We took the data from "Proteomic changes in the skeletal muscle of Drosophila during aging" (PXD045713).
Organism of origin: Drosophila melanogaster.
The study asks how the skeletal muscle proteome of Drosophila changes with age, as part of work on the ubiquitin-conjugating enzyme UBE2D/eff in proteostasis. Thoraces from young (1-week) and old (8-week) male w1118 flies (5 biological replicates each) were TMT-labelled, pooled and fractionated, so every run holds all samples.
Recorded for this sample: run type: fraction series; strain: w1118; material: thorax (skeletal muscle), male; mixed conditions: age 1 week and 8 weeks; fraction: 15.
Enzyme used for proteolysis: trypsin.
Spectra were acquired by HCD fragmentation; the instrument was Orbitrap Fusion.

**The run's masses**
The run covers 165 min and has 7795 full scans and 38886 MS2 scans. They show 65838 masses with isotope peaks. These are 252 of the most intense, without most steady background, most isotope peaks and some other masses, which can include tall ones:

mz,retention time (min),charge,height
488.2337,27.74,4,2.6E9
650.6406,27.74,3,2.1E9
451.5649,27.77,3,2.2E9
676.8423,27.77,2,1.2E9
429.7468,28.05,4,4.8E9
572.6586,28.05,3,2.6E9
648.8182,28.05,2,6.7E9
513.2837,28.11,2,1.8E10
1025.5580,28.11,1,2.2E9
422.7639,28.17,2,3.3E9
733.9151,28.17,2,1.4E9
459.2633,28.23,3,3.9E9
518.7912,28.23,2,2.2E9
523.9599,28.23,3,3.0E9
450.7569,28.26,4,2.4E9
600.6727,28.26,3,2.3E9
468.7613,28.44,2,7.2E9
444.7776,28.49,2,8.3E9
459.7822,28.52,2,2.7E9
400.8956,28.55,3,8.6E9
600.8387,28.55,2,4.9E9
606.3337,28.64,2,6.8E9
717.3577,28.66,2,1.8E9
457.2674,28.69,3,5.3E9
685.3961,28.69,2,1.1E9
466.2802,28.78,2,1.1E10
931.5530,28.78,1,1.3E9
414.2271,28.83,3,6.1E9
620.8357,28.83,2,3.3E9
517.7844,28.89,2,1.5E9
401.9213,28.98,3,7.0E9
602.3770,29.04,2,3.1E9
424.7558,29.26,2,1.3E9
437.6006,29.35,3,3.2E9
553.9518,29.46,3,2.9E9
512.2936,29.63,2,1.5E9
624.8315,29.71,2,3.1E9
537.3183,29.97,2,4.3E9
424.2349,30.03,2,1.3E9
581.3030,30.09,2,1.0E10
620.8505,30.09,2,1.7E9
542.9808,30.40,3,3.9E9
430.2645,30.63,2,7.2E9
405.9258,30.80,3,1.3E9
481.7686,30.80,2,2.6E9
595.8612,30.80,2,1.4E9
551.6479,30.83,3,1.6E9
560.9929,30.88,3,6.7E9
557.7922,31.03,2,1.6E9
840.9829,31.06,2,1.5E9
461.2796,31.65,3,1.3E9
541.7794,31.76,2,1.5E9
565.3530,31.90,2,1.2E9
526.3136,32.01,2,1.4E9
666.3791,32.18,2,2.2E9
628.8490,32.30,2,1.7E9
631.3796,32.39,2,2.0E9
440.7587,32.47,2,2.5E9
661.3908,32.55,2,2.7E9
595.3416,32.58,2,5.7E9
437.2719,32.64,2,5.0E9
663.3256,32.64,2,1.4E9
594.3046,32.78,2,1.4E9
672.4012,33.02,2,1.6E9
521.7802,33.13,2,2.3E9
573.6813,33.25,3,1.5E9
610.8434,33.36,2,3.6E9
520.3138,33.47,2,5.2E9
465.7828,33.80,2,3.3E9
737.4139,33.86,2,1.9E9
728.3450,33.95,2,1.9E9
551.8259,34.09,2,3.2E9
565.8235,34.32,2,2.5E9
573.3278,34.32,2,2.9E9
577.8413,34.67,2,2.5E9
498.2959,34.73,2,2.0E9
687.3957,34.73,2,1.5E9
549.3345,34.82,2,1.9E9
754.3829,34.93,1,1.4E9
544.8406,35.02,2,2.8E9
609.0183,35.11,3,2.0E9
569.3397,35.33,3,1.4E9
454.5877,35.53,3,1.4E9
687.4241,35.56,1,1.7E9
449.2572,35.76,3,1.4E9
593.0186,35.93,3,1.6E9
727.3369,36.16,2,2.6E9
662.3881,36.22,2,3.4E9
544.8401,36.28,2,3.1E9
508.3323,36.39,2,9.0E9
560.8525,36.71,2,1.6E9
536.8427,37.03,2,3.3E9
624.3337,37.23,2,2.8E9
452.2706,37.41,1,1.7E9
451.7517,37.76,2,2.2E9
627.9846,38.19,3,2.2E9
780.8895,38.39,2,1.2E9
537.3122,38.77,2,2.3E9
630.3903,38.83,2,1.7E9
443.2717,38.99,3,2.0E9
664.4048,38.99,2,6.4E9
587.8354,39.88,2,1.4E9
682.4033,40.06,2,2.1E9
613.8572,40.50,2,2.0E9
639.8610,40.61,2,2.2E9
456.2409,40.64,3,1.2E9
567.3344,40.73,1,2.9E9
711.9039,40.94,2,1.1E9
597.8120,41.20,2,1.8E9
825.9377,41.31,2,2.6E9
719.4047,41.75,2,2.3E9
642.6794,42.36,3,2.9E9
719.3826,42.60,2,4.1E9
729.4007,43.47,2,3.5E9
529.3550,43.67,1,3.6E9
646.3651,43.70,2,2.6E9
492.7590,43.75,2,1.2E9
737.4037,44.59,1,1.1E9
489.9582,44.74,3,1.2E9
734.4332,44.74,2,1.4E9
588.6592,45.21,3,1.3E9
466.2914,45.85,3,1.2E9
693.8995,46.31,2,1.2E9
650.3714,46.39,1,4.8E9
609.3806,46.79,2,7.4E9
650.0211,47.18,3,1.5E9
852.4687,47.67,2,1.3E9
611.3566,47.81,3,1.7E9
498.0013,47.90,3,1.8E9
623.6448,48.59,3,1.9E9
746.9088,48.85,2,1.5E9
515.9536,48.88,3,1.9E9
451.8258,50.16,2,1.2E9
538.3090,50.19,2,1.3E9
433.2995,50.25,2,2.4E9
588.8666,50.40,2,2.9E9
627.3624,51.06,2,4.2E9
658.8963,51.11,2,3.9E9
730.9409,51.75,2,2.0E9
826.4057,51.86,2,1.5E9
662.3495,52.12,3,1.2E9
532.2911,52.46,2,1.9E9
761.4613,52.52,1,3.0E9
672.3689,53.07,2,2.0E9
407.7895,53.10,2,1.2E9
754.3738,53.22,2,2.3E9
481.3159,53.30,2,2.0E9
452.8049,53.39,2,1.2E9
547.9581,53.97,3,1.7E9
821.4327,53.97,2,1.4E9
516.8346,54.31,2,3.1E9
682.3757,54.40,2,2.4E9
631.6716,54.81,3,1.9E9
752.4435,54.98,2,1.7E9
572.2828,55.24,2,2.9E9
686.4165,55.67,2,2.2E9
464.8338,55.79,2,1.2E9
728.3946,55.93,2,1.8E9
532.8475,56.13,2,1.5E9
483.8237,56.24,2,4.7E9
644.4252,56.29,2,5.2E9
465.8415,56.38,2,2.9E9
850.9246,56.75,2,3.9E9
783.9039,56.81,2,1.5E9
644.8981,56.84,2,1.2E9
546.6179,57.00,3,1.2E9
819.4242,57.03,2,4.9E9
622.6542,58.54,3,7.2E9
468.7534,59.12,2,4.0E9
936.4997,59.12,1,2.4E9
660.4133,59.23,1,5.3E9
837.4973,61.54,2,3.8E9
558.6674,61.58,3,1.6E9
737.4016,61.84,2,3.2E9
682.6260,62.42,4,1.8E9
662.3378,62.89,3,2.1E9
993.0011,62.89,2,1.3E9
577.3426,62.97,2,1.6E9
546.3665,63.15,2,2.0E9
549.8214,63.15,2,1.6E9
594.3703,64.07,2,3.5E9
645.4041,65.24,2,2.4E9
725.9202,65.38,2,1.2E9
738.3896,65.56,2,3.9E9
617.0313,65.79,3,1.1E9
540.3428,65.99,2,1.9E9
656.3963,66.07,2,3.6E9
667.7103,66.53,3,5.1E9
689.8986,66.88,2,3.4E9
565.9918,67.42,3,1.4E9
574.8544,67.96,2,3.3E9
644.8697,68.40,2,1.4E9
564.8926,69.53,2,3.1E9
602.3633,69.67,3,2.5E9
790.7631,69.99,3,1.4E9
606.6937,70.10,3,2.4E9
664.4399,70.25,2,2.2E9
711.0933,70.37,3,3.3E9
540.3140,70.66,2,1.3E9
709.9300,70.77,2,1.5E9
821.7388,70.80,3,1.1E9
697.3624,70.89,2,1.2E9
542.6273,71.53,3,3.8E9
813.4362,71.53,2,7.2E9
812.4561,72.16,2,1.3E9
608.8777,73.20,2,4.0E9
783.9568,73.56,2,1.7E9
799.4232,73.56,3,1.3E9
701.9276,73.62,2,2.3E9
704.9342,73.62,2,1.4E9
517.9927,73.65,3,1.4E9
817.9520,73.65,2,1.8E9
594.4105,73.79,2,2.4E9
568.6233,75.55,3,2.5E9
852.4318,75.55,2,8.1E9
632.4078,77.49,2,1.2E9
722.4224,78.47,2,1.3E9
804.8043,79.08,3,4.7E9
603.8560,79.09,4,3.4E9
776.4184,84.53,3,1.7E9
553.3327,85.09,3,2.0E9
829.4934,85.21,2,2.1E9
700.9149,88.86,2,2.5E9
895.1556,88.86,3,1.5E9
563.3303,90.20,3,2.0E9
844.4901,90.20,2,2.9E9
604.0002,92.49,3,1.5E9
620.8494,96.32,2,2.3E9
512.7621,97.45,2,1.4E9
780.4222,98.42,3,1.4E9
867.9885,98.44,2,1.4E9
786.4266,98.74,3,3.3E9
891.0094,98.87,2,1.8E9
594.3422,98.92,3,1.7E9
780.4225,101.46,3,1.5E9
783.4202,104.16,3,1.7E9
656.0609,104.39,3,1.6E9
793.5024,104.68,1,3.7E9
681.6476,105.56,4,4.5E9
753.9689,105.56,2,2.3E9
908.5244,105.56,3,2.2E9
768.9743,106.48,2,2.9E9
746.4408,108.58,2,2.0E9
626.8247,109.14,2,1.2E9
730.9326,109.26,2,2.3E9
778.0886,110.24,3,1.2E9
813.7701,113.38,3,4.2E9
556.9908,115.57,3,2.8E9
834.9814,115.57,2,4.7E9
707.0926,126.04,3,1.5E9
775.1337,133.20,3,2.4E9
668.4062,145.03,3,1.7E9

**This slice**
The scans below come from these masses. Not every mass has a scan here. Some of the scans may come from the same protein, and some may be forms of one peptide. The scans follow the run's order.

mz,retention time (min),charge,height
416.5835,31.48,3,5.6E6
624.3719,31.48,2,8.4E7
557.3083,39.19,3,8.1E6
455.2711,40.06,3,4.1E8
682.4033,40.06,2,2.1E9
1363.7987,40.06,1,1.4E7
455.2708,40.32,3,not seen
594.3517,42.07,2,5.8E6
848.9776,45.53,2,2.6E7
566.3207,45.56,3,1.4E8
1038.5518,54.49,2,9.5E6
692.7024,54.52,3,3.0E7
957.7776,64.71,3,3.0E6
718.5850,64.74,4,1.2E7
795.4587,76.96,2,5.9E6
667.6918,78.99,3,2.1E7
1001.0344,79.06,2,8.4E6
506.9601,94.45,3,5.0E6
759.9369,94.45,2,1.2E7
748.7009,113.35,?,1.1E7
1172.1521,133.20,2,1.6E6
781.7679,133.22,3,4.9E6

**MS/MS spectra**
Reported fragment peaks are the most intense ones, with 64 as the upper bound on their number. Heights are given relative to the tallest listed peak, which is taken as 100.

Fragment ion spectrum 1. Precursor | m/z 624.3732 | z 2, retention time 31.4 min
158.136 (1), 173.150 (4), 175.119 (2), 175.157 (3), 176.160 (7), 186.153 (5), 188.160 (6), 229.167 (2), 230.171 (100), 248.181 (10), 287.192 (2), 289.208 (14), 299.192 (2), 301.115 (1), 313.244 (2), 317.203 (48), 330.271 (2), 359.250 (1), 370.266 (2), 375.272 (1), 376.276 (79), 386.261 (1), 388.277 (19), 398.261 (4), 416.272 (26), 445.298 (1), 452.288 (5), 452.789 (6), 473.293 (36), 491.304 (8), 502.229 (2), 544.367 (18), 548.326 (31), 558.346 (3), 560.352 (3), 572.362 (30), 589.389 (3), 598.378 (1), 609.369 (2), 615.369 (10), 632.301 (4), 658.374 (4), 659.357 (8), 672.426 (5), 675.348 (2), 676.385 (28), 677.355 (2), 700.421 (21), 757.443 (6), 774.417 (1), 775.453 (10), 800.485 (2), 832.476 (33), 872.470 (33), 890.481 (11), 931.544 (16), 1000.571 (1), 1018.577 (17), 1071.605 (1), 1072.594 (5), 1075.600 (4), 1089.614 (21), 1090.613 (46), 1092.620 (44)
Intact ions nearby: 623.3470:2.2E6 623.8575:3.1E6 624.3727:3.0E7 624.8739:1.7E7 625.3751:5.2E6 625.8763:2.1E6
Peaks accounted for:
intact tag: 230.171
a_1: 289.208
int(QGD): 301.115
b_1: 317.203
y_1-NH3: 359.250
y_1: 376.276
a_2: 388.277
b_2-H2O: 398.261
b_2: 416.272
a_3: 445.298
b_3: 473.293
y_2: 491.304
a_4: 544.367
y_3: 548.326
b_4: 572.362
precursor-H2O(2+): 615.369
y_4-H2O: 658.374
y_4-NH3: 659.357
a_5: 672.426
y_4: 676.385
b_5: 700.421
b_6: 757.443
y_5: 775.453
y_6: 832.476
b_7: 872.470
y_7: 931.544
Possible sequences:
  [TMT6plex]-SVGVQGDK[TMT6plex] (almost certain, 99%)

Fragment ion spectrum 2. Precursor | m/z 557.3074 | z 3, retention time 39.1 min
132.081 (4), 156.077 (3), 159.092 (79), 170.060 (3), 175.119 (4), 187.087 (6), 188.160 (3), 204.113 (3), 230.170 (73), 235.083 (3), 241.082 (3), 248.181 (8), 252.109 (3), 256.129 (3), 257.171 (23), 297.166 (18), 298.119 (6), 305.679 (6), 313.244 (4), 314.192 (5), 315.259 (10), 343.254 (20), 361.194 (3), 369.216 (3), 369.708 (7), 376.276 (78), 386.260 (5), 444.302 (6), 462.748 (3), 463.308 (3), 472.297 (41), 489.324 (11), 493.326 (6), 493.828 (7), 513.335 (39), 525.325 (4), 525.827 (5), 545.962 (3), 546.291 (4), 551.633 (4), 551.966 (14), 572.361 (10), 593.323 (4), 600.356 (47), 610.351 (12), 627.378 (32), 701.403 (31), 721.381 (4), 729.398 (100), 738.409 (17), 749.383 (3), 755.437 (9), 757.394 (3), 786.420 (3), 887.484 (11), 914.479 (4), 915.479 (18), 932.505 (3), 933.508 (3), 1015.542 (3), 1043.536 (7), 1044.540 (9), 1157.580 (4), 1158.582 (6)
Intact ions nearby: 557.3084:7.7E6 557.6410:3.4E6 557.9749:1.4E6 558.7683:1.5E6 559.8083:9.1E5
Peaks accounted for:
imm W: 159.092
intact tag: 230.170
int(NH): 252.109
y_2(2+): 257.171
y_3-NH3(2+): 305.679
y_3(2+): 314.192
a_1: 315.259
b_1: 343.254
y_4-NH3(2+): 369.708
y_1: 376.276
a_2: 444.302
y_5-NH3(2+): 462.748
b_2: 472.297
y_2: 513.335
precursor-NH3(3+): 551.633
a_3: 572.361
b_3: 600.356
y_3-NH3: 610.351
y_3: 627.378
a_4: 701.403
b_4: 729.398
y_4-NH3: 738.409
y_4: 755.437
a_5: 887.484
b_5: 915.479
a_6: 1015.542
b_6: 1043.536
b_6 M+1: 1044.540
b_7: 1157.580
Possible sequences:
  [TMT6plex]-LEQEWQNHK[TMT6plex] (almost certain, 99%)

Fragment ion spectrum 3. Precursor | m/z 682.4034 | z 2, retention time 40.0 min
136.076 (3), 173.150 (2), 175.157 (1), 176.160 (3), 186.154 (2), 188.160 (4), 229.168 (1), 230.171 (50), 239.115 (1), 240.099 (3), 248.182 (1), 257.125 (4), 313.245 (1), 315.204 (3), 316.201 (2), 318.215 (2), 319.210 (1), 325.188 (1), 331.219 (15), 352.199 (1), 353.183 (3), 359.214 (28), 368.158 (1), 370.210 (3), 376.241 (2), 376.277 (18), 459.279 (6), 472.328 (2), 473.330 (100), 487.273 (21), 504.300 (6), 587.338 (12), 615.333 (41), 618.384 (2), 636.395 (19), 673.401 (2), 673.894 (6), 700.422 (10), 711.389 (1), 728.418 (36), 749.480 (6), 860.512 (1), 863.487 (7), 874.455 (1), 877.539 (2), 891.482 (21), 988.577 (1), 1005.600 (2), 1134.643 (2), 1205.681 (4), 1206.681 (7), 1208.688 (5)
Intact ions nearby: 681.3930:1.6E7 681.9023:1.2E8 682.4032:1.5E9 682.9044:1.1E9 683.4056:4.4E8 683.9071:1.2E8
Peaks accounted for:
imm Y: 136.076
intact tag: 230.171
int(QQ): 257.125
a_1: 331.219
b_1: 359.214
int(QQL): 370.210
y_1: 376.277
a_2: 459.279
y_2: 473.330
b_2: 487.273
a_3: 587.338
b_3: 615.333
y_3-H2O: 618.384
y_3: 636.395
precursor-H2O(2+): 673.401
precursor-NH3(2+): 673.894
a_4: 700.422
b_4-NH3: 711.389
b_4: 728.418
y_4: 749.480
y_5-NH3: 860.512
a_5: 863.487
b_5-NH3: 874.455
y_5: 877.539
b_5: 891.482
y_6-NH3: 988.577
y_6: 1005.600
Possible sequences:
  [TMT6plex]-EQQLYPK[TMT6plex] (almost certain, 99%)

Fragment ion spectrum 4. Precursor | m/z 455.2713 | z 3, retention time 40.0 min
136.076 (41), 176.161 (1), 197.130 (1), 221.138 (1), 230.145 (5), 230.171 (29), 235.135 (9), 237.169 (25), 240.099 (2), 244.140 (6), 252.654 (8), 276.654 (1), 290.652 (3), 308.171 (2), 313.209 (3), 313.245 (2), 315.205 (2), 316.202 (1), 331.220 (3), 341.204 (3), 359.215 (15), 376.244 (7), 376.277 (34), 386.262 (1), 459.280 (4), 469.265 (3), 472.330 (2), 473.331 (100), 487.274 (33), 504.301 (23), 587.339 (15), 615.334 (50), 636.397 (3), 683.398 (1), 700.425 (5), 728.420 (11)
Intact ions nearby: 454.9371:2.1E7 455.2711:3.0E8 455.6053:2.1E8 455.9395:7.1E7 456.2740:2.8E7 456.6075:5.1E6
The same neutral mass as scan 3, at another charge and at about the same time. Recurring here: that scan's b_1, b_2, b_3, b_4, y_1, y_2 and y_3.
Peaks accounted for:
imm Y: 136.076
intact tag: 230.171
y_2(2+): 237.169
a_1: 331.220
b_1: 359.215
y_1: 376.277
a_2: 459.280
b_2-H2O: 469.265
y_2: 473.331
b_2: 487.274
a_3: 587.339
b_3: 615.334
y_3: 636.397
a_4: 700.425
b_4: 728.420
Possible sequences:
  [TMT6plex]-EQQLYPK[TMT6plex] (almost certain, 99%)

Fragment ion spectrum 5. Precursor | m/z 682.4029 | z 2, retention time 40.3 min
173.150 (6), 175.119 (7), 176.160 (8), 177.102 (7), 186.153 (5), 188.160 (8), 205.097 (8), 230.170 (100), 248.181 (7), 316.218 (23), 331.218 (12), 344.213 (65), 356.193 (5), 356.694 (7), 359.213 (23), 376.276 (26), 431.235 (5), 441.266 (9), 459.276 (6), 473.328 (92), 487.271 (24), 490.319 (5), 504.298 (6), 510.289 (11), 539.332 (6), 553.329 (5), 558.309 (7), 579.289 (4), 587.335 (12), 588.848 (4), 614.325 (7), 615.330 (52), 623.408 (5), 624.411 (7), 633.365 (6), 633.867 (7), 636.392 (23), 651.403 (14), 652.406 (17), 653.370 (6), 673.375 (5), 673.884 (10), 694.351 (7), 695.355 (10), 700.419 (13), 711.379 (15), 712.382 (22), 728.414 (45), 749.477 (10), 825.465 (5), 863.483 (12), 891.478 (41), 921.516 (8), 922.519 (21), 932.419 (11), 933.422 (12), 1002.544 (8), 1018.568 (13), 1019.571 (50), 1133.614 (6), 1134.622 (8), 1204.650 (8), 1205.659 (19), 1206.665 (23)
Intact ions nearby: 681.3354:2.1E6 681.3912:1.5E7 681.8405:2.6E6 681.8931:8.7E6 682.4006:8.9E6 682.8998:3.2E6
Same neutral mass as scan 4, in a different charge state and at about the same time. Shared peaks include that scan's b_1, b_2, b_3, b_4, y_1, y_2 and y_3.
Peaks accounted for:
intact tag: 230.170
a_1: 331.218
b_1: 359.213
y_1: 376.276
a_2: 459.276
y_2: 473.328
b_2: 487.271
a_3: 587.335
b_3: 615.330
y_3: 636.392
precursor-NH3(2+): 673.884
a_4: 700.419
b_4: 728.414
y_4: 749.477
a_5: 863.483
b_5: 891.478
Possible sequences:
  [TMT6plex]-EQQLYPK[TMT6plex] (almost certain, 99%)

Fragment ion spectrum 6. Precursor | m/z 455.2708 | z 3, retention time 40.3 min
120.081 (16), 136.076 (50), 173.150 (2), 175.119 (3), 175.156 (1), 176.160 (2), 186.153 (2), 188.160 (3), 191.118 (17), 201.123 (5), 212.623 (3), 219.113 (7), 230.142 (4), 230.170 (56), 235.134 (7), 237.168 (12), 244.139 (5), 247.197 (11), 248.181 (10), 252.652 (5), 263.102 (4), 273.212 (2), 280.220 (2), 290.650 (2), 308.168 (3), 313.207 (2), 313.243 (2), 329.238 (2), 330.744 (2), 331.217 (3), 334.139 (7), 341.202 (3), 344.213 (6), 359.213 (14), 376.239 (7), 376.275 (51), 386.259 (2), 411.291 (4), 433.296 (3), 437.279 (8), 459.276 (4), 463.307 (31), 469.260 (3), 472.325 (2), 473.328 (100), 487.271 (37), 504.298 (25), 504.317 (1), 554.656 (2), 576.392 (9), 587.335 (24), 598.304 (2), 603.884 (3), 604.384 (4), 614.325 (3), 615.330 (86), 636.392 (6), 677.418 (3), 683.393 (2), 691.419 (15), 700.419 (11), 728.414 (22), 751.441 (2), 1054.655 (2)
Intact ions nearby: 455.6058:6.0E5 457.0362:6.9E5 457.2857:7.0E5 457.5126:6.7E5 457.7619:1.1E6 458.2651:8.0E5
Same neutral mass as scan 5, at another charge and at about the same time. The peaks in common include scan 5's b_1, b_2, b_3, b_4, y_1, y_2 and y_3.
Peaks accounted for:
imm Y: 136.076
intact tag: 230.170
y_2(2+): 237.168
a_1: 331.217
b_1: 359.213
y_1: 376.275
a_2: 459.276
b_2-H2O: 469.260
y_2: 473.328
b_2: 487.271
a_3: 587.335
b_3-NH3: 598.304
b_3: 615.330
y_3: 636.392
a_4: 700.419
b_4: 728.414
Possible sequences:
  [TMT6plex]-EQQLYPK[TMT6plex] (almost certain, 99%)

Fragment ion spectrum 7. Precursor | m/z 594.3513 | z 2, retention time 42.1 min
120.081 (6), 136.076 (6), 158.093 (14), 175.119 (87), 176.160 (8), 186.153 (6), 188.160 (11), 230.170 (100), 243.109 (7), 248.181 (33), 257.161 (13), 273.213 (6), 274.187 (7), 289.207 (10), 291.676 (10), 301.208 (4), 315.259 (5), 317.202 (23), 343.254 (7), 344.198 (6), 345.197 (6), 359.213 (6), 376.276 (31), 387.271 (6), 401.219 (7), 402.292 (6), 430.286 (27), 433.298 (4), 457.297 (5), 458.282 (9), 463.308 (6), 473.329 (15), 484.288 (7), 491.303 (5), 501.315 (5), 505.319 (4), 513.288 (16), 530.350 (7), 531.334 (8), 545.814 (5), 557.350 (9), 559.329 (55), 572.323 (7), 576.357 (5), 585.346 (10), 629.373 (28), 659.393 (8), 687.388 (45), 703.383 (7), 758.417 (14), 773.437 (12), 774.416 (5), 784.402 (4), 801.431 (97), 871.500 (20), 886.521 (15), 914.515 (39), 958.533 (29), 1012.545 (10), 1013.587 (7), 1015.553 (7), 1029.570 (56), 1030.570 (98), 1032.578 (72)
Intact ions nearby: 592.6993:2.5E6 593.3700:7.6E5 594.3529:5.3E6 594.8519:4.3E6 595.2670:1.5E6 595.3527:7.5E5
Peaks accounted for:
y_1-NH3: 158.093
y_1: 175.119
intact tag: 230.170
int(QN): 243.109
y_2-NH3: 257.161
y_2: 274.187
a_1: 289.207
b_1: 317.202
y_3: 387.271
a_2: 402.292
b_2: 430.286
y_4-NH3: 484.288
y_4: 501.315
a_3: 531.334
b_3: 559.329
precursor-H2O(2+): 585.346
y_5: 629.373
a_4: 659.393
b_4: 687.388
y_6: 758.417
a_5: 773.437
b_5-NH3: 784.402
b_5: 801.431
y_7: 871.500
a_6: 886.521
b_6: 914.515
b_7: 1013.587
Possible sequences:
  [TMT6plex]-SLEQNLVR (almost certain, 99%)

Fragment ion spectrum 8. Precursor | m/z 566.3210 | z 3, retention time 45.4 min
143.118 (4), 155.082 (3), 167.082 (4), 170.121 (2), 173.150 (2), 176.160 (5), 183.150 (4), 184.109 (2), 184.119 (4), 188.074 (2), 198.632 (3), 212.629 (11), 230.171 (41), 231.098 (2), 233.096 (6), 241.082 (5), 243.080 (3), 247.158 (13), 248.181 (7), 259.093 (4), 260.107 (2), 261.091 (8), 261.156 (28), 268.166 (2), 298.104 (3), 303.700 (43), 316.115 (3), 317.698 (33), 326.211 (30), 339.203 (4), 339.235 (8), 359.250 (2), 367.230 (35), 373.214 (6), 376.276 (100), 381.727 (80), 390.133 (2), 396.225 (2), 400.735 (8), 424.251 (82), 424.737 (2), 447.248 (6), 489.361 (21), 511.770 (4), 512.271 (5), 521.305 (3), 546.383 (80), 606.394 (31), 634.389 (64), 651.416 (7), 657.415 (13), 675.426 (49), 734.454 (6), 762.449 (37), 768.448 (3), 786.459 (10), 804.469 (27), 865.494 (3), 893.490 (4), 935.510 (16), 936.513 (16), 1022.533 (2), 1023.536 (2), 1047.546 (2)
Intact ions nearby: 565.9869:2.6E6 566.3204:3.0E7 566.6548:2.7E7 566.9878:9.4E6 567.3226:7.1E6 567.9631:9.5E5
Peaks accounted for:
int(GP): 155.082
b_1(2+): 184.119
b_2(2+): 212.629
intact tag: 230.171
int(EE-CO): 231.098
int(ME-CO): 233.096
int(EE-H2O): 241.082
int(ME-H2O): 243.080
int(EE): 259.093
int(QM): 260.107
int(ME): 261.091
b_3(2+): 261.156
int(GPL): 268.166
int(EEG-H2O): 298.104
int(EEG): 316.115
b_4(2+): 317.698
int(PLQ): 339.203
a_1: 339.235
y_1-NH3: 359.250
b_1: 367.230
b_5-NH3(2+): 373.214
y_1: 376.276
b_5(2+): 381.727
int(MEE): 390.133
int(GPLQ): 396.225
b_2: 424.251
b_6(2+): 447.248
y_2: 489.361
b_7(2+): 511.770
b_7(2+) M+1: 512.271
b_3: 521.305
y_3: 546.383
a_4: 606.394
b_4: 634.389
y_4-H2O: 657.415
y_4: 675.426
a_5: 734.454
b_5: 762.449
y_5-H2O: 786.459
y_5: 804.469
a_6: 865.494
b_6: 893.490
y_6: 935.510
y_6 M+1: 936.513
b_7: 1022.533
b_7 M+1: 1023.536
Possible sequences:
  [TMT6plex]-HGPLQMEEGIK[TMT6plex] (almost certain, 99%)

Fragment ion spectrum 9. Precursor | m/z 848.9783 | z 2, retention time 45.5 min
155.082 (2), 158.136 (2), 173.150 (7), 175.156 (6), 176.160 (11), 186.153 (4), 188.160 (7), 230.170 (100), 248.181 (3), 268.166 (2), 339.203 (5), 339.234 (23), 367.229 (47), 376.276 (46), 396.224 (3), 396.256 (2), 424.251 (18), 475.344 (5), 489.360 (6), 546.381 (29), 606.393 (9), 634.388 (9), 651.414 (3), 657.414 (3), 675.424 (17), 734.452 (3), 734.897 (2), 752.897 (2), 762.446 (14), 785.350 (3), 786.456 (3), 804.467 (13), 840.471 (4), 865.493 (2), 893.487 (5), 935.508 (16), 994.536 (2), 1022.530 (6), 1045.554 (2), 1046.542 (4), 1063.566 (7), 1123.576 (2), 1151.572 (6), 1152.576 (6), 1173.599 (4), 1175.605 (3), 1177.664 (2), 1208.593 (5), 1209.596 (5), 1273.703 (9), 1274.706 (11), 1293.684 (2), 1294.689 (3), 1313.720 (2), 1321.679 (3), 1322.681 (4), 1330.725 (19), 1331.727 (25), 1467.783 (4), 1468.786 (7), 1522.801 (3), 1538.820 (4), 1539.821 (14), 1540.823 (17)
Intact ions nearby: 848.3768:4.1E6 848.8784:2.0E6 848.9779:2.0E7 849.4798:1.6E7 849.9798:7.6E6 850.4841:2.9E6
The same neutral mass as scan 8, in a different charge state and at about the same time. Shared peaks include that scan's b_6, b_7, y_1, y_2, y_3, y_4, y_5 and y_6.
Peaks accounted for:
int(GP): 155.082
intact tag: 230.170
int(GPL): 268.166
int(PLQ): 339.203
a_1: 339.234
b_1: 367.229
y_1: 376.276
int(GPLQ): 396.224
a_2: 396.256
b_2: 424.251
y_2: 489.360
y_3: 546.381
a_4: 606.393
b_4: 634.388
y_4-H2O: 657.414
y_4: 675.424
a_5: 734.452
b_5: 762.446
y_5-H2O: 786.456
y_5: 804.467
precursor-NH3(2+): 840.471
a_6: 865.493
b_6: 893.487
y_6: 935.508
a_7: 994.536
b_7: 1022.530
y_7-H2O: 1045.554
y_7-NH3: 1046.542
y_7: 1063.566
a_8: 1123.576
b_8: 1151.572
b_8 M+1: 1152.576
b_9: 1208.593
b_9 M+1: 1209.596
y_9: 1273.703
y_9 M+1: 1274.706
a_10: 1293.684
a_10 M+1: 1294.689
b_10: 1321.679
b_10 M+1: 1322.681
y_10: 1330.725
y_10 M+1: 1331.727
Possible sequences:
  [TMT6plex]-HGPLQMEEGIK[TMT6plex] (almost certain, 99%)

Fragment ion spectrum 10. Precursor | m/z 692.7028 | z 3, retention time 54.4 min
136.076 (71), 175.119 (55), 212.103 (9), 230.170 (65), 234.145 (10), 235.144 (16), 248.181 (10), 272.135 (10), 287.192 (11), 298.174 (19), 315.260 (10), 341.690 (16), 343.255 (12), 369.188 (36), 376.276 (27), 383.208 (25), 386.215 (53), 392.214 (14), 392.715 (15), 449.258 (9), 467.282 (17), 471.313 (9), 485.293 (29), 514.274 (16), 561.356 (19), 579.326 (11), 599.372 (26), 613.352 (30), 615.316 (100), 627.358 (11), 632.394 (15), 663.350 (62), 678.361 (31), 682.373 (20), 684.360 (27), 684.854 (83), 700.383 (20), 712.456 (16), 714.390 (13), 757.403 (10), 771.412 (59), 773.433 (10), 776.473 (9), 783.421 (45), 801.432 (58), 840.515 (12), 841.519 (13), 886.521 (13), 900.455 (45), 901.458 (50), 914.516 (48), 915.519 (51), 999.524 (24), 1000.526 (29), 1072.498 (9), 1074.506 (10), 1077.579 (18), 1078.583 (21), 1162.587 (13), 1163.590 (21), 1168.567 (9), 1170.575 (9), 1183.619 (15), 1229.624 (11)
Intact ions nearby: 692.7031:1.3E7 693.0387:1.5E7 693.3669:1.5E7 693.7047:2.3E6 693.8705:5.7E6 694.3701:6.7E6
Peaks accounted for:
imm Y: 136.076
y_1: 175.119
int(PN): 212.103
intact tag: 230.170
y_2-NH3: 272.135
b_1: 287.192
y_3-NH3: 369.188
y_3: 386.215
b_3-H2O: 467.282
b_3: 485.293
y_4: 514.274
b_4: 613.352
y_5: 627.358
b_5-H2O: 682.373
b_5: 700.383
y_6: 714.390
y_7: 771.412
a_6: 773.433
b_6-H2O: 783.421
b_6: 801.432
a_7: 886.521
y_8: 900.455
y_8 M+1: 901.458
b_7: 914.516
b_7 M+1: 915.519
y_9: 999.524
y_9 M+1: 1000.526
b_8: 1077.579
b_8 M+1: 1078.583
y_10: 1162.587
Possible sequences:
  [TMT6plex]-GPTQSTLYVEGSLQPNR (almost certain, 99%)

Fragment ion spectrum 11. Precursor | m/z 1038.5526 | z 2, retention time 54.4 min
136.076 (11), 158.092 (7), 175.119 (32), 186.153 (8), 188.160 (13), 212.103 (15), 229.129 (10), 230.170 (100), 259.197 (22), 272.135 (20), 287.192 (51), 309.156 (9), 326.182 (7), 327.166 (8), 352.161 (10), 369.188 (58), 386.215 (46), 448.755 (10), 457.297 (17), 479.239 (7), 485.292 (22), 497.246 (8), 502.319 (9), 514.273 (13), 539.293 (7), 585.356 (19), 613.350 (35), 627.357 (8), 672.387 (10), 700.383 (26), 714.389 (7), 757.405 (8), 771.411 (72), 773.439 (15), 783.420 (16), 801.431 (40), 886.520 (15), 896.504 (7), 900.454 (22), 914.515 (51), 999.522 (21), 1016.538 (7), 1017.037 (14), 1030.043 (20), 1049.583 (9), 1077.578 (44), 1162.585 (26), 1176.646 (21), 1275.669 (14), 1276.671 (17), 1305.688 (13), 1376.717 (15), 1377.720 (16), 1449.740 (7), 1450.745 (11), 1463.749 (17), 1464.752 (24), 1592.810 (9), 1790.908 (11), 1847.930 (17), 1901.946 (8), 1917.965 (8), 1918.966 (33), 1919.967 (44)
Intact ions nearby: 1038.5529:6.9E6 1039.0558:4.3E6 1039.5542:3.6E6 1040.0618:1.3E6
The same neutral mass as scan 10, in a different charge state and at about the same time. The peaks in common include that scan's y_3, y_4, y_5, y_6, y_7, y_8, y_9 and y_10.
Peaks accounted for:
imm Y: 136.076
y_1-NH3: 158.092
y_1: 175.119
int(PN): 212.103
intact tag: 230.170
a_1: 259.197
y_2-NH3: 272.135
b_1: 287.192
int(PTQ-H2O): 309.156
int(PTQ): 327.166
y_3-NH3: 369.188
y_3: 386.215
a_3: 457.297
b_3: 485.292
y_4-NH3: 497.246
y_4: 514.273
a_4: 585.356
b_4: 613.350
y_5: 627.357
a_5: 672.387
b_5: 700.383
y_6: 714.389
y_7: 771.411
a_6: 773.439
b_6-H2O: 783.420
b_6: 801.431
a_7: 886.520
b_7-H2O: 896.504
y_8: 900.454
b_7: 914.515
y_9: 999.522
precursor-NH3(2+): 1030.043
a_8: 1049.583
b_8: 1077.578
y_10: 1162.585
b_9: 1176.646
y_11: 1275.669
y_11 M+1: 1276.671
b_10: 1305.688
y_12: 1376.717
y_12 M+1: 1377.720
b_12: 1449.740
b_12 M+1: 1450.745
y_13: 1463.749
y_13 M+1: 1464.752
Possible sequences:
  [TMT6plex]-GPTQSTLYVEGSLQPNR (almost certain, 99%)

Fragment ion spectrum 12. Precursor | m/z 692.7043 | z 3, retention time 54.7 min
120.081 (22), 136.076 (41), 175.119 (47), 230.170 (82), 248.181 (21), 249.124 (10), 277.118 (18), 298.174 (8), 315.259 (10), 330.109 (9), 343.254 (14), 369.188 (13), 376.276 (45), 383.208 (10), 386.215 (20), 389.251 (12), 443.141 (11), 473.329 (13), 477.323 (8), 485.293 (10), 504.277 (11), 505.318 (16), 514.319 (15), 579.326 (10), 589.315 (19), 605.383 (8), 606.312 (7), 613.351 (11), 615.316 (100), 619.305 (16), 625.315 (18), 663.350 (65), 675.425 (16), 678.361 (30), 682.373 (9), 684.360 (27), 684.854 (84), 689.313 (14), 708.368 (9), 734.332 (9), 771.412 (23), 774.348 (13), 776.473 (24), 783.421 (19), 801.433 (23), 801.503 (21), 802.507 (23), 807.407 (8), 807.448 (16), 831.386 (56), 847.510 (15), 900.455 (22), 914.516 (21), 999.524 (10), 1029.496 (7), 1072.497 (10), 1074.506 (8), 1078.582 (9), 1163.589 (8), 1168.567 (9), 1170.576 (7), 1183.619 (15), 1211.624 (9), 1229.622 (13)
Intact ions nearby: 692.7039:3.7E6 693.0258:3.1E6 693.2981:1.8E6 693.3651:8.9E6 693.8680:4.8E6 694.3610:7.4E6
The same neutral mass as scan 11, in a different charge state and at about the same time. The peaks in common include scan 11's b_4, b_6, b_7, y_1, y_3, y_7, y_8 and y_9.
Peaks accounted for:
imm Y: 136.076
y_1: 175.119
intact tag: 230.170
y_3-NH3: 369.188
y_3: 386.215
b_3: 485.293
b_4: 613.351
b_5-H2O: 682.373
y_7: 771.412
b_6-H2O: 783.421
b_6: 801.433
y_8: 900.455
b_7: 914.516
y_9: 999.524
Possible sequences:
  [TMT6plex]-GPTQSTLYVEGSLQPNR (almost certain, 99%)

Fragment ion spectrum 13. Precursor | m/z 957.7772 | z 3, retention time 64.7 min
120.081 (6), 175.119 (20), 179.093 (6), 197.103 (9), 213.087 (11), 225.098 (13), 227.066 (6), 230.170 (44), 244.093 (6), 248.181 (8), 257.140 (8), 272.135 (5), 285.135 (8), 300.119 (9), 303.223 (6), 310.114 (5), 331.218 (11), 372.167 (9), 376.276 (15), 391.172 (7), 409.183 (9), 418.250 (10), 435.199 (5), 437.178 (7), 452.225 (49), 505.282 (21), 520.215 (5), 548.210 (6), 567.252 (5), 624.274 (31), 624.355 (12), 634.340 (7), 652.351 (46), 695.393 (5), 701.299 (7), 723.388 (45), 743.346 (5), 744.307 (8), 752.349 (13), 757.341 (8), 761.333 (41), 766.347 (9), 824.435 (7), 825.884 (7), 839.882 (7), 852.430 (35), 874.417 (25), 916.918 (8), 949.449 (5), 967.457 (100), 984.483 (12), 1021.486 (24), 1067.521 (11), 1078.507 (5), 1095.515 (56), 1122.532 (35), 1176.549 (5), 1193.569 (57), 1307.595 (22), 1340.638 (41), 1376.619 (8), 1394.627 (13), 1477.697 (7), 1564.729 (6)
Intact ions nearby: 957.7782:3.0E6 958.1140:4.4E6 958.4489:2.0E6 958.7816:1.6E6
Peaks accounted for:
imm F: 120.081
y_1: 175.119
int(SH-CO): 197.103
int(PD): 213.087
int(SH): 225.098
intact tag: 230.170
int(DQ): 244.093
int(HF-CO): 257.140
y_2-NH3: 272.135
int(HF): 285.135
int(PDS): 300.119
a_1: 303.223
int(HGD): 310.114
b_1: 331.218
y_6-H2O(2+): 372.167
b_2: 418.250
y_3-NH3: 435.199
int(PDSH): 437.178
y_3: 452.225
b_3: 505.282
y_4: 567.252
y_5: 624.274
a_4: 624.355
b_4-H2O: 634.340
b_4: 652.351
a_5: 695.393
b_5: 723.388
y_6-NH3: 744.307
b_12-H2O(2+): 757.341
y_6: 761.333
b_12(2+): 766.347
a_6: 824.435
b_13(2+): 839.882
b_6: 852.430
y_7: 874.417
b_15-H2O(2+): 916.918
b_7-H2O: 949.449
b_7: 967.457
y_8: 1021.486
a_8: 1067.521
b_8: 1095.515
y_9: 1122.532
y_10-NH3: 1176.549
y_10: 1193.569
b_10: 1307.595
y_11: 1340.638
b_11-H2O: 1376.619
b_11: 1394.627
y_12: 1477.697
y_13: 1564.729
Possible sequences:
  [TMT6plex]-TSSFAEDQPDSHFATFLHGDYNR (almost certain, 99%)

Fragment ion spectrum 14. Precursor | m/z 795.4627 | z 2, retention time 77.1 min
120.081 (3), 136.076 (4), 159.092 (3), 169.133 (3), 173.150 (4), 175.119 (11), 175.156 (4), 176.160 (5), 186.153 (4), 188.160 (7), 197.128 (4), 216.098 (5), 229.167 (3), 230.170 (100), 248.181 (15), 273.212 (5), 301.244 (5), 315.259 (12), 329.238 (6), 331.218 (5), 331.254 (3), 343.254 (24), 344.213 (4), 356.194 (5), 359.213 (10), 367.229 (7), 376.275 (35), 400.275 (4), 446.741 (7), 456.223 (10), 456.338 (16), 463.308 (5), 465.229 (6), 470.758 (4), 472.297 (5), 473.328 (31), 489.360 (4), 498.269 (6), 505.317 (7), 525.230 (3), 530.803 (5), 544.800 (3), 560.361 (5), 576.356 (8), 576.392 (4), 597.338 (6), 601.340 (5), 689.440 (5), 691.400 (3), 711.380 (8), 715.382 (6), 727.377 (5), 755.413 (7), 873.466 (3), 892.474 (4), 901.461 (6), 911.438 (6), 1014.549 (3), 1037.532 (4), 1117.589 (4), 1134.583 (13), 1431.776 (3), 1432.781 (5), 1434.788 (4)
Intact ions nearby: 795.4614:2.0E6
Peaks accounted for:
intact tag: 230.170
a_1: 315.259
b_1: 343.254
y_1: 376.275
b_2: 456.338
y_2: 473.328
y_3: 560.361
y_4: 691.400
y_7: 1037.532
b_8: 1117.589
y_8: 1134.583
Possible sequences:
  [TMT6plex]-ILPNTMMSPK[TMT6plex] (almost certain, 99%)

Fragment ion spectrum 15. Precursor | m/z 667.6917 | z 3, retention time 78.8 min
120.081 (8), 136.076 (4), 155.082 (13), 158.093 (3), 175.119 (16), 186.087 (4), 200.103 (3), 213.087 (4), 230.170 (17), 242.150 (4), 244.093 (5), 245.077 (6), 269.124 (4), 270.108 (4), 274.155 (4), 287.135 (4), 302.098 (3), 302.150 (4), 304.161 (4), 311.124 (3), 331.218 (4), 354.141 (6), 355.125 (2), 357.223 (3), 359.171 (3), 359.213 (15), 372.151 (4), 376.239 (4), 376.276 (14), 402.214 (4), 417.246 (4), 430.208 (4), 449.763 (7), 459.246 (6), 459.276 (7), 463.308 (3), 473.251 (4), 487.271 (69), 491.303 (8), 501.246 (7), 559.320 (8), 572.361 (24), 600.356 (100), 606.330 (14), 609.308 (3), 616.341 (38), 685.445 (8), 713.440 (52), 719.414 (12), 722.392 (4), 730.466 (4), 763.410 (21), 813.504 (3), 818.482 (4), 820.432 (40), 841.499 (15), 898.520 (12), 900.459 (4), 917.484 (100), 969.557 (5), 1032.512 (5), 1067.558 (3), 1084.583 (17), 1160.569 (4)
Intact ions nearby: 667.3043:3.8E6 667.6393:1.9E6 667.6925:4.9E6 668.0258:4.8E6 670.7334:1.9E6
Peaks accounted for:
imm F: 120.081
int(PG): 155.082
y_1-NH3: 158.093
y_1: 175.119
int(QG): 186.087
int(GAA): 200.103
int(DP): 213.087
intact tag: 230.170
int(QL): 242.150
int(GAD): 244.093
int(DPG): 270.108
y_2-NH3: 287.135
int(PGF): 302.150
y_2: 304.161
a_1: 331.218
int(PGFG): 359.171
b_1: 359.213
int(QGAD): 372.151
y_3: 417.246
int(PGFGA): 430.208
y_9(2+): 459.246
a_2: 459.276
b_2: 487.271
int(PGFGAA): 501.246
y_5: 559.320
a_3: 572.361
b_3: 600.356
y_6: 616.341
a_4: 685.445
b_4: 713.440
y_7: 763.410
a_5: 813.504
y_8: 820.432
b_5: 841.499
b_6: 898.520
y_9-NH3: 900.459
y_9: 917.484
b_7: 969.557
y_10: 1032.512
b_8-NH3: 1067.558
b_8: 1084.583
y_12: 1160.569
Possible sequences:
  [TMT6plex]-EQLLQGADPGFGAAIER (almost certain, 99%)

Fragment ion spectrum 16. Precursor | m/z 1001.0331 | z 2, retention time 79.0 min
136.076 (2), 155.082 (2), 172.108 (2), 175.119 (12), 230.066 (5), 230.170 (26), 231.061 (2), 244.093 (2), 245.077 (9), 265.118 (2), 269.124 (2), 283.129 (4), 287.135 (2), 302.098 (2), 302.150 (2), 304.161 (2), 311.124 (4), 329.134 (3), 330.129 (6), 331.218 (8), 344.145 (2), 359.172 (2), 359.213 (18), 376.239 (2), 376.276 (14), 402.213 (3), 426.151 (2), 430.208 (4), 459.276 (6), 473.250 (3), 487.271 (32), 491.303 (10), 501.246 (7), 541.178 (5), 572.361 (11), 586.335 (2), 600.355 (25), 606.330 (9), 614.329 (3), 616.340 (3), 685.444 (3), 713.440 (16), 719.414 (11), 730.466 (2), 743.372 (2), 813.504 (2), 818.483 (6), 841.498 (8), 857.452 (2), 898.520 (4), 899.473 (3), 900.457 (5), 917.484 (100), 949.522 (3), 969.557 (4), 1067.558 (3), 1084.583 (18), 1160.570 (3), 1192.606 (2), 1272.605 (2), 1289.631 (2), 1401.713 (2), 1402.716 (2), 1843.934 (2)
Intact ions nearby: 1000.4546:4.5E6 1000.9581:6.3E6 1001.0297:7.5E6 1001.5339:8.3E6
Same neutral mass as scan 15, in a different charge state and at about the same time. Shared peaks include that scan's b_6, b_7, b_8, y_1, y_2, y_6, y_9 and y_12.
Peaks accounted for:
int(PG): 155.082
y_1: 175.119
intact tag: 230.170
int(GAD): 244.093
y_2-NH3: 287.135
int(PGF): 302.150
y_2: 304.161
a_1: 331.218
int(PGFG): 359.172
b_1: 359.213
int(PGFGA): 430.208
a_2: 459.276
b_2: 487.271
int(PGFGAA): 501.246
a_3: 572.361
b_3: 600.355
y_6: 616.340
a_4: 685.444
b_4: 713.440
a_5: 813.504
b_5: 841.498
b_6: 898.520
y_9-H2O: 899.473
y_9-NH3: 900.457
y_9: 917.484
b_7: 969.557
b_8-NH3: 1067.558
b_8: 1084.583
y_12: 1160.570
y_14: 1401.713
y_14 M+1: 1402.716
Possible sequences:
  [TMT6plex]-EQLLQGADPGFGAAIER (almost certain, 99%)

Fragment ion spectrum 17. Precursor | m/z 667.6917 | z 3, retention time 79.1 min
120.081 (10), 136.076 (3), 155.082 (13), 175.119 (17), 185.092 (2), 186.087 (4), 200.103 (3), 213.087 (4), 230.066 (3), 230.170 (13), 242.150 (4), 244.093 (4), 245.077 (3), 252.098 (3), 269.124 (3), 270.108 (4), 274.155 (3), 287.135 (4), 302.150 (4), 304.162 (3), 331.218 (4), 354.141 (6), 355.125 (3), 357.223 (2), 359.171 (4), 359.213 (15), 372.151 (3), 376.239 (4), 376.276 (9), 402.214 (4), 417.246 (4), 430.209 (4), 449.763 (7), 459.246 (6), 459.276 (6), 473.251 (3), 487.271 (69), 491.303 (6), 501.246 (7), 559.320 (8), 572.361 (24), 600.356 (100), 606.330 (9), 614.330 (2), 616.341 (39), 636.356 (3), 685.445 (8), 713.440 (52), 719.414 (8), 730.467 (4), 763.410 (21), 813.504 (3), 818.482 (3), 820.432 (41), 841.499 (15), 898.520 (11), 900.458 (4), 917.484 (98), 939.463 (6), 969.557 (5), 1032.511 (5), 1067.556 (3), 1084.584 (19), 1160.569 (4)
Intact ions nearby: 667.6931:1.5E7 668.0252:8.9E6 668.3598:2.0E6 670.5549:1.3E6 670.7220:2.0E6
The same precursor as scan 15 and at about the same time. Recurring here: that scan's y_5, y_6, y_7, y_8, y_9, y_9(2+), y_10 and y_12.
Peaks accounted for:
imm F: 120.081
int(PG): 155.082
y_1: 175.119
int(DP-CO): 185.092
int(QG): 186.087
int(GAA): 200.103
int(DP): 213.087
intact tag: 230.170
int(QL): 242.150
int(GAD): 244.093
int(DPG): 270.108
y_2-NH3: 287.135
int(PGF): 302.150
y_2: 304.162
a_1: 331.218
int(PGFG): 359.171
b_1: 359.213
int(QGAD): 372.151
y_3: 417.246
int(PGFGA): 430.209
y_9(2+): 459.246
a_2: 459.276
b_2: 487.271
int(PGFGAA): 501.246
y_5: 559.320
a_3: 572.361
b_3: 600.356
y_6: 616.341
a_4: 685.445
b_4: 713.440
y_7: 763.410
a_5: 813.504
y_8: 820.432
b_5: 841.499
b_6: 898.520
y_9-NH3: 900.458
y_9: 917.484
b_7: 969.557
y_10: 1032.511
b_8-NH3: 1067.556
b_8: 1084.584
y_12: 1160.569
Possible sequences:
  [TMT6plex]-EQLLQGADPGFGAAIER (almost certain, 99%)

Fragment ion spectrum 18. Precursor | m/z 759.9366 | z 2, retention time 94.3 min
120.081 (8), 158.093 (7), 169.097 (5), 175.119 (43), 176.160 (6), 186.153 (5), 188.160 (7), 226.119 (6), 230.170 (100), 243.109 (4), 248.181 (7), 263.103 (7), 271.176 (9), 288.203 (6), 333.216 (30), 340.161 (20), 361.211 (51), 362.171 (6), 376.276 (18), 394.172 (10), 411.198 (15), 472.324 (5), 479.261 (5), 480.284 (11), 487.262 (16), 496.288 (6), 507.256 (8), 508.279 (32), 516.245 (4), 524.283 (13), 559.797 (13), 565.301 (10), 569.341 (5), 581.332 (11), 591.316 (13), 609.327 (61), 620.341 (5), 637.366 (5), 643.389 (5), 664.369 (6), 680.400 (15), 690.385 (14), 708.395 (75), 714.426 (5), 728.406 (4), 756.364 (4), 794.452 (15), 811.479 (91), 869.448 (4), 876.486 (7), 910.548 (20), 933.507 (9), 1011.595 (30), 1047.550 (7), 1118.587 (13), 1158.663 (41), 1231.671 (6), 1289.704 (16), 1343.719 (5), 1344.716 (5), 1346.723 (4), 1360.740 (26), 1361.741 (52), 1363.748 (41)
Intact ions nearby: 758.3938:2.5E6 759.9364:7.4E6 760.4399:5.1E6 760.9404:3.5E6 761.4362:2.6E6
Peaks accounted for:
imm F: 120.081
y_1-NH3: 158.093
int(PA): 169.097
y_1: 175.119
int(PAG): 226.119
intact tag: 230.170
int(AGN): 243.109
y_2-NH3: 271.176
y_2: 288.203
a_1: 333.216
int(PAGN): 340.161
b_1: 361.211
int(PAGNA): 411.198
y_4: 472.324
a_2: 480.284
b_2: 508.279
int(PAGNAL): 524.283
y_5-NH3: 569.341
a_3: 581.332
b_3-H2O: 591.316
b_3: 609.327
y_6: 643.389
a_4: 680.400
b_4-H2O: 690.385
b_4: 708.395
y_7: 714.426
y_8-NH3: 794.452
y_8: 811.479
b_6: 876.486
y_9: 910.548
b_7: 933.507
y_10: 1011.595
b_8: 1047.550
b_9: 1118.587
y_11: 1158.663
b_10: 1231.671
Possible sequences:
  [TMT6plex]-MFTVPAGNALIR (almost certain, 99%)

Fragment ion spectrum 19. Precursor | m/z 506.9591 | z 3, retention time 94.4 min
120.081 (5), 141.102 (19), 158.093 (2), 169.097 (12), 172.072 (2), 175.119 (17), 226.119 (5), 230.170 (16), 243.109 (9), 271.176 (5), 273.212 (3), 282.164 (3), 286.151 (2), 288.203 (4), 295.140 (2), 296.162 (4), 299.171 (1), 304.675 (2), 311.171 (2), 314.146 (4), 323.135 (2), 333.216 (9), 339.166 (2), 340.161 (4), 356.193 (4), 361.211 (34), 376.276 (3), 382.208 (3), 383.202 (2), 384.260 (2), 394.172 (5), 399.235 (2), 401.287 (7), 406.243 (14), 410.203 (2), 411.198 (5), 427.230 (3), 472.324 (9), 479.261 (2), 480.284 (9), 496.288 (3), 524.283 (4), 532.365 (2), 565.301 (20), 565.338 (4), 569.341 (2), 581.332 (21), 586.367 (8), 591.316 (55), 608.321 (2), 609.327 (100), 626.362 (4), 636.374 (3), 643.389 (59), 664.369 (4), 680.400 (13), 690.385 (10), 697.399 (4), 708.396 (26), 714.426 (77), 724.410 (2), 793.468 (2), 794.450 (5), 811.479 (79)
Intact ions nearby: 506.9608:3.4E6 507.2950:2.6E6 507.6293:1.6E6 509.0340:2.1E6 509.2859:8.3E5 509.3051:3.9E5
Same neutral mass as scan 18, at another charge and at about the same time. Recurring here: scan 18's b_3, b_4, y_1, y_2, y_4, y_6, y_7 and y_8.
Peaks accounted for:
imm F: 120.081
int(PA-CO): 141.102
y_1-NH3: 158.093
int(PA): 169.097
int(GN): 172.072
y_1: 175.119
int(PAG): 226.119
intact tag: 230.170
int(AGN): 243.109
y_2-NH3: 271.176
y_2: 288.203
int(NAL): 299.171
int(AGNA): 314.146
a_1: 333.216
int(PAGN): 340.161
int(GNAL): 356.193
b_1: 361.211
y_3-NH3: 384.260
y_3: 401.287
y_8(2+): 406.243
int(PAGNA): 411.198
y_4: 472.324
a_2: 480.284
int(PAGNAL): 524.283
y_5-NH3: 569.341
a_3: 581.332
y_5: 586.367
b_3-H2O: 591.316
b_3: 609.327
y_6-NH3: 626.362
y_6: 643.389
a_4: 680.400
b_4-H2O: 690.385
y_7-NH3: 697.399
b_4: 708.396
y_7: 714.426
y_8-NH3: 794.450
y_8: 811.479
Possible sequences:
  [TMT6plex]-MFTVPAGNALIR (almost certain, 99%)

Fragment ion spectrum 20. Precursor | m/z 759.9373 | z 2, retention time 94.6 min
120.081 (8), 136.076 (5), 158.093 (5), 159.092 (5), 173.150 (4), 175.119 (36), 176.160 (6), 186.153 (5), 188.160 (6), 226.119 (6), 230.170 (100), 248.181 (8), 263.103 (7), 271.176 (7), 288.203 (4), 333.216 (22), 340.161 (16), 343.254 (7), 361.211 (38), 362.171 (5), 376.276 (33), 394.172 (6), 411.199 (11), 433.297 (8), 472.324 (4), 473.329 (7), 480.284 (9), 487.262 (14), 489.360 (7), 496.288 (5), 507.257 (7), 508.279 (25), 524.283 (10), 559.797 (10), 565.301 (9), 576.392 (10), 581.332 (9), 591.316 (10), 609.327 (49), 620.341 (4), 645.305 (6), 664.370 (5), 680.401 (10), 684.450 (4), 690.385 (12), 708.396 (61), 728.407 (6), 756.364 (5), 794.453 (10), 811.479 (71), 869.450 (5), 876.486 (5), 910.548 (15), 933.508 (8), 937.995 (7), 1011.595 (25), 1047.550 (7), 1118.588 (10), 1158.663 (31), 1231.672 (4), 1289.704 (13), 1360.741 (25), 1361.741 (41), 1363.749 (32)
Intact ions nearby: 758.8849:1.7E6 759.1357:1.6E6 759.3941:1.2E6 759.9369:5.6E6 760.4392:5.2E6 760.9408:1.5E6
Same precursor as scan 18 and at about the same time. The peaks in common include that scan's b_10, y_1, y_2, y_4, y_8, y_9, y_10 and y_11.
Peaks accounted for:
imm F: 120.081
y_1-NH3: 158.093
y_1: 175.119
int(PAG): 226.119
intact tag: 230.170
y_2-NH3: 271.176
y_2: 288.203
a_1: 333.216
int(PAGN): 340.161
b_1: 361.211
int(PAGNA): 411.199
y_4: 472.324
a_2: 480.284
b_2: 508.279
int(PAGNAL): 524.283
a_3: 581.332
b_3-H2O: 591.316
b_3: 609.327
a_4: 680.401
b_4-H2O: 690.385
b_4: 708.396
y_8-NH3: 794.453
y_8: 811.479
b_6: 876.486
y_9: 910.548
b_7: 933.508
y_10: 1011.595
b_8: 1047.550
b_9: 1118.588
y_11: 1158.663
b_10: 1231.672
Possible sequences:
  [TMT6plex]-MFTVPAGNALIR (almost certain, 99%)

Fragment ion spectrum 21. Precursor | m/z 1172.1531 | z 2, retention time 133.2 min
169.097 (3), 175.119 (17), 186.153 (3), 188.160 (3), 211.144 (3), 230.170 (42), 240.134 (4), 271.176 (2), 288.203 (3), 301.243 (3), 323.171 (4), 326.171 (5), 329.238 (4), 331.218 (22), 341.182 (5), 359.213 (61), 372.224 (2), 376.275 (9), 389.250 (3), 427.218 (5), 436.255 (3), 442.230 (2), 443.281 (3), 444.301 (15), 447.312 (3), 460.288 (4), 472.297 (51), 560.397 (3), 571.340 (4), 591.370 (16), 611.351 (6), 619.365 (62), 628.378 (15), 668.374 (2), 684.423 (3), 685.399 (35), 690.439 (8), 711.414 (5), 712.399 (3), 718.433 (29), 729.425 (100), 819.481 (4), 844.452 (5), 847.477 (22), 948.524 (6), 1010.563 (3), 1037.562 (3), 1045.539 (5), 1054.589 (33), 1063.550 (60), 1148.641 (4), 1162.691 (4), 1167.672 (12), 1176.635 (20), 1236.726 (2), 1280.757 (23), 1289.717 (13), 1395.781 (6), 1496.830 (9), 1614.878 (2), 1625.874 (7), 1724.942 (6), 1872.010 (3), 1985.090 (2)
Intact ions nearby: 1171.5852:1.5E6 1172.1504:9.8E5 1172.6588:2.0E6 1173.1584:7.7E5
Peaks accounted for:
int(PA): 169.097
y_1: 175.119
int(LP): 211.144
intact tag: 230.170
int(PAA): 240.134
y_2-NH3: 271.176
y_2: 288.203
int(PLD): 326.171
a_1: 331.218
int(TPAA): 341.182
b_1: 359.213
y_3-NH3: 372.224
y_3: 389.250
int(PLDT): 427.218
a_2: 444.301
y_4: 460.288
b_2: 472.297
a_3: 591.370
y_6-NH3: 611.351
b_3: 619.365
y_6: 628.378
a_4: 690.439
y_7-H2O: 711.414
y_7-NH3: 712.399
b_4: 718.433
y_7: 729.425
a_5: 819.481
y_8: 844.452
b_5: 847.477
b_6: 948.524
y_10-NH3: 1037.562
b_7-H2O: 1045.539
y_10: 1054.589
b_7: 1063.550
a_8: 1148.641
y_11: 1167.672
b_8: 1176.635
y_12: 1280.757
b_9: 1289.717
y_13: 1395.781
y_14: 1496.830
b_12: 1614.878
y_15: 1625.874
y_16: 1724.942
y_17: 1872.010
y_18: 1985.090
Possible sequences:
  [TMT6plex]-ELFVETDILPLDTPAATIR (almost certain, 99%)

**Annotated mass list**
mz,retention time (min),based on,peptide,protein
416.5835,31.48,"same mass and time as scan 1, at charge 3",[TMT6plex]-SVGVQGDK[TMT6plex],bur
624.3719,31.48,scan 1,[TMT6plex]-SVGVQGDK[TMT6plex],bur
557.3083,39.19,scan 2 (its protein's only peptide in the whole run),[TMT6plex]-LEQEWQNHK[TMT6plex],BRCA1-associated protein (A0A0B4KHR2) (rests on one peptide)
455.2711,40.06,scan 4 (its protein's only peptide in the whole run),[TMT6plex]-EQQLYPK[TMT6plex],MIP15314p (D2NUG2) (rests on one peptide)
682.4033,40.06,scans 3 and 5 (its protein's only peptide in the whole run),[TMT6plex]-EQQLYPK[TMT6plex],MIP15314p (D2NUG2) (rests on one peptide)
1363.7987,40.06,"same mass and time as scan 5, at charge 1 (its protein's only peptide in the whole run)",[TMT6plex]-EQQLYPK[TMT6plex],MIP15314p (D2NUG2) (rests on one peptide)
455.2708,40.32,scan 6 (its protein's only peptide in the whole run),[TMT6plex]-EQQLYPK[TMT6plex],MIP15314p (D2NUG2) (rests on one peptide)
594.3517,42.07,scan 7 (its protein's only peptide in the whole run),[TMT6plex]-SLEQNLVR,Nepl4 (rests on one peptide)
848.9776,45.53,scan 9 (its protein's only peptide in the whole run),[TMT6plex]-HGPLQMEEGIK[TMT6plex],Mitochondrial 2-oxoglutarate/malate carrier protein (Q9VAJ9) (rests on one peptide)
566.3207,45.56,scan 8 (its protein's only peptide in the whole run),[TMT6plex]-HGPLQMEEGIK[TMT6plex],Mitochondrial 2-oxoglutarate/malate carrier protein (Q9VAJ9) (rests on one peptide)
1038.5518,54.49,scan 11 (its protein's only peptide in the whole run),[TMT6plex]-GPTQSTLYVEGSLQPNR,teq (rests on one peptide)
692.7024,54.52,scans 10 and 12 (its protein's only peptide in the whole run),[TMT6plex]-GPTQSTLYVEGSLQPNR,teq (rests on one peptide)
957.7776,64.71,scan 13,[TMT6plex]-TSSFAEDQPDSHFATFLHGDYNR,LD42035p (Q9VPY7)
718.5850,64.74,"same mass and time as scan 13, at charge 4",[TMT6plex]-TSSFAEDQPDSHFATFLHGDYNR,LD42035p (Q9VPY7)
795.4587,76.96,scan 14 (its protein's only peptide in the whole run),[TMT6plex]-ILPNTMMSPK[TMT6plex],PlexB (rests on one peptide)
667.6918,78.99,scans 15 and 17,[TMT6plex]-EQLLQGADPGFGAAIER,LD42035p (Q9VPY7)
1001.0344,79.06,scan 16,[TMT6plex]-EQLLQGADPGFGAAIER,LD42035p (Q9VPY7)
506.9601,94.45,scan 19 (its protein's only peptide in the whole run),[TMT6plex]-MFTVPAGNALIR,Ugt36E1 (rests on one peptide)
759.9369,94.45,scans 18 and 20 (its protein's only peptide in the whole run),[TMT6plex]-MFTVPAGNALIR,Ugt36E1 (rests on one peptide)
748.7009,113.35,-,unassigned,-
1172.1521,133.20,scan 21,[TMT6plex]-ELFVETDILPLDTPAATIR,bur
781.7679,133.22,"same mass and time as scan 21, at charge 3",[TMT6plex]-ELFVETDILPLDTPAATIR,bur

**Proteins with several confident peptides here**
- Scans 1 and 21: 2 peptides of GMP synthase (glutamine-hydrolyzing) (bur, Q8WSN4). These scans cover residues 38-56 and 505-512 of its 720 residues.
- Scans 13, 15, 16 and 17: 2 peptides of LD42035p (Dmel\CG5126, Q9VPY7). These scans cover residues 229-245 and 263-285 of its 455 residues.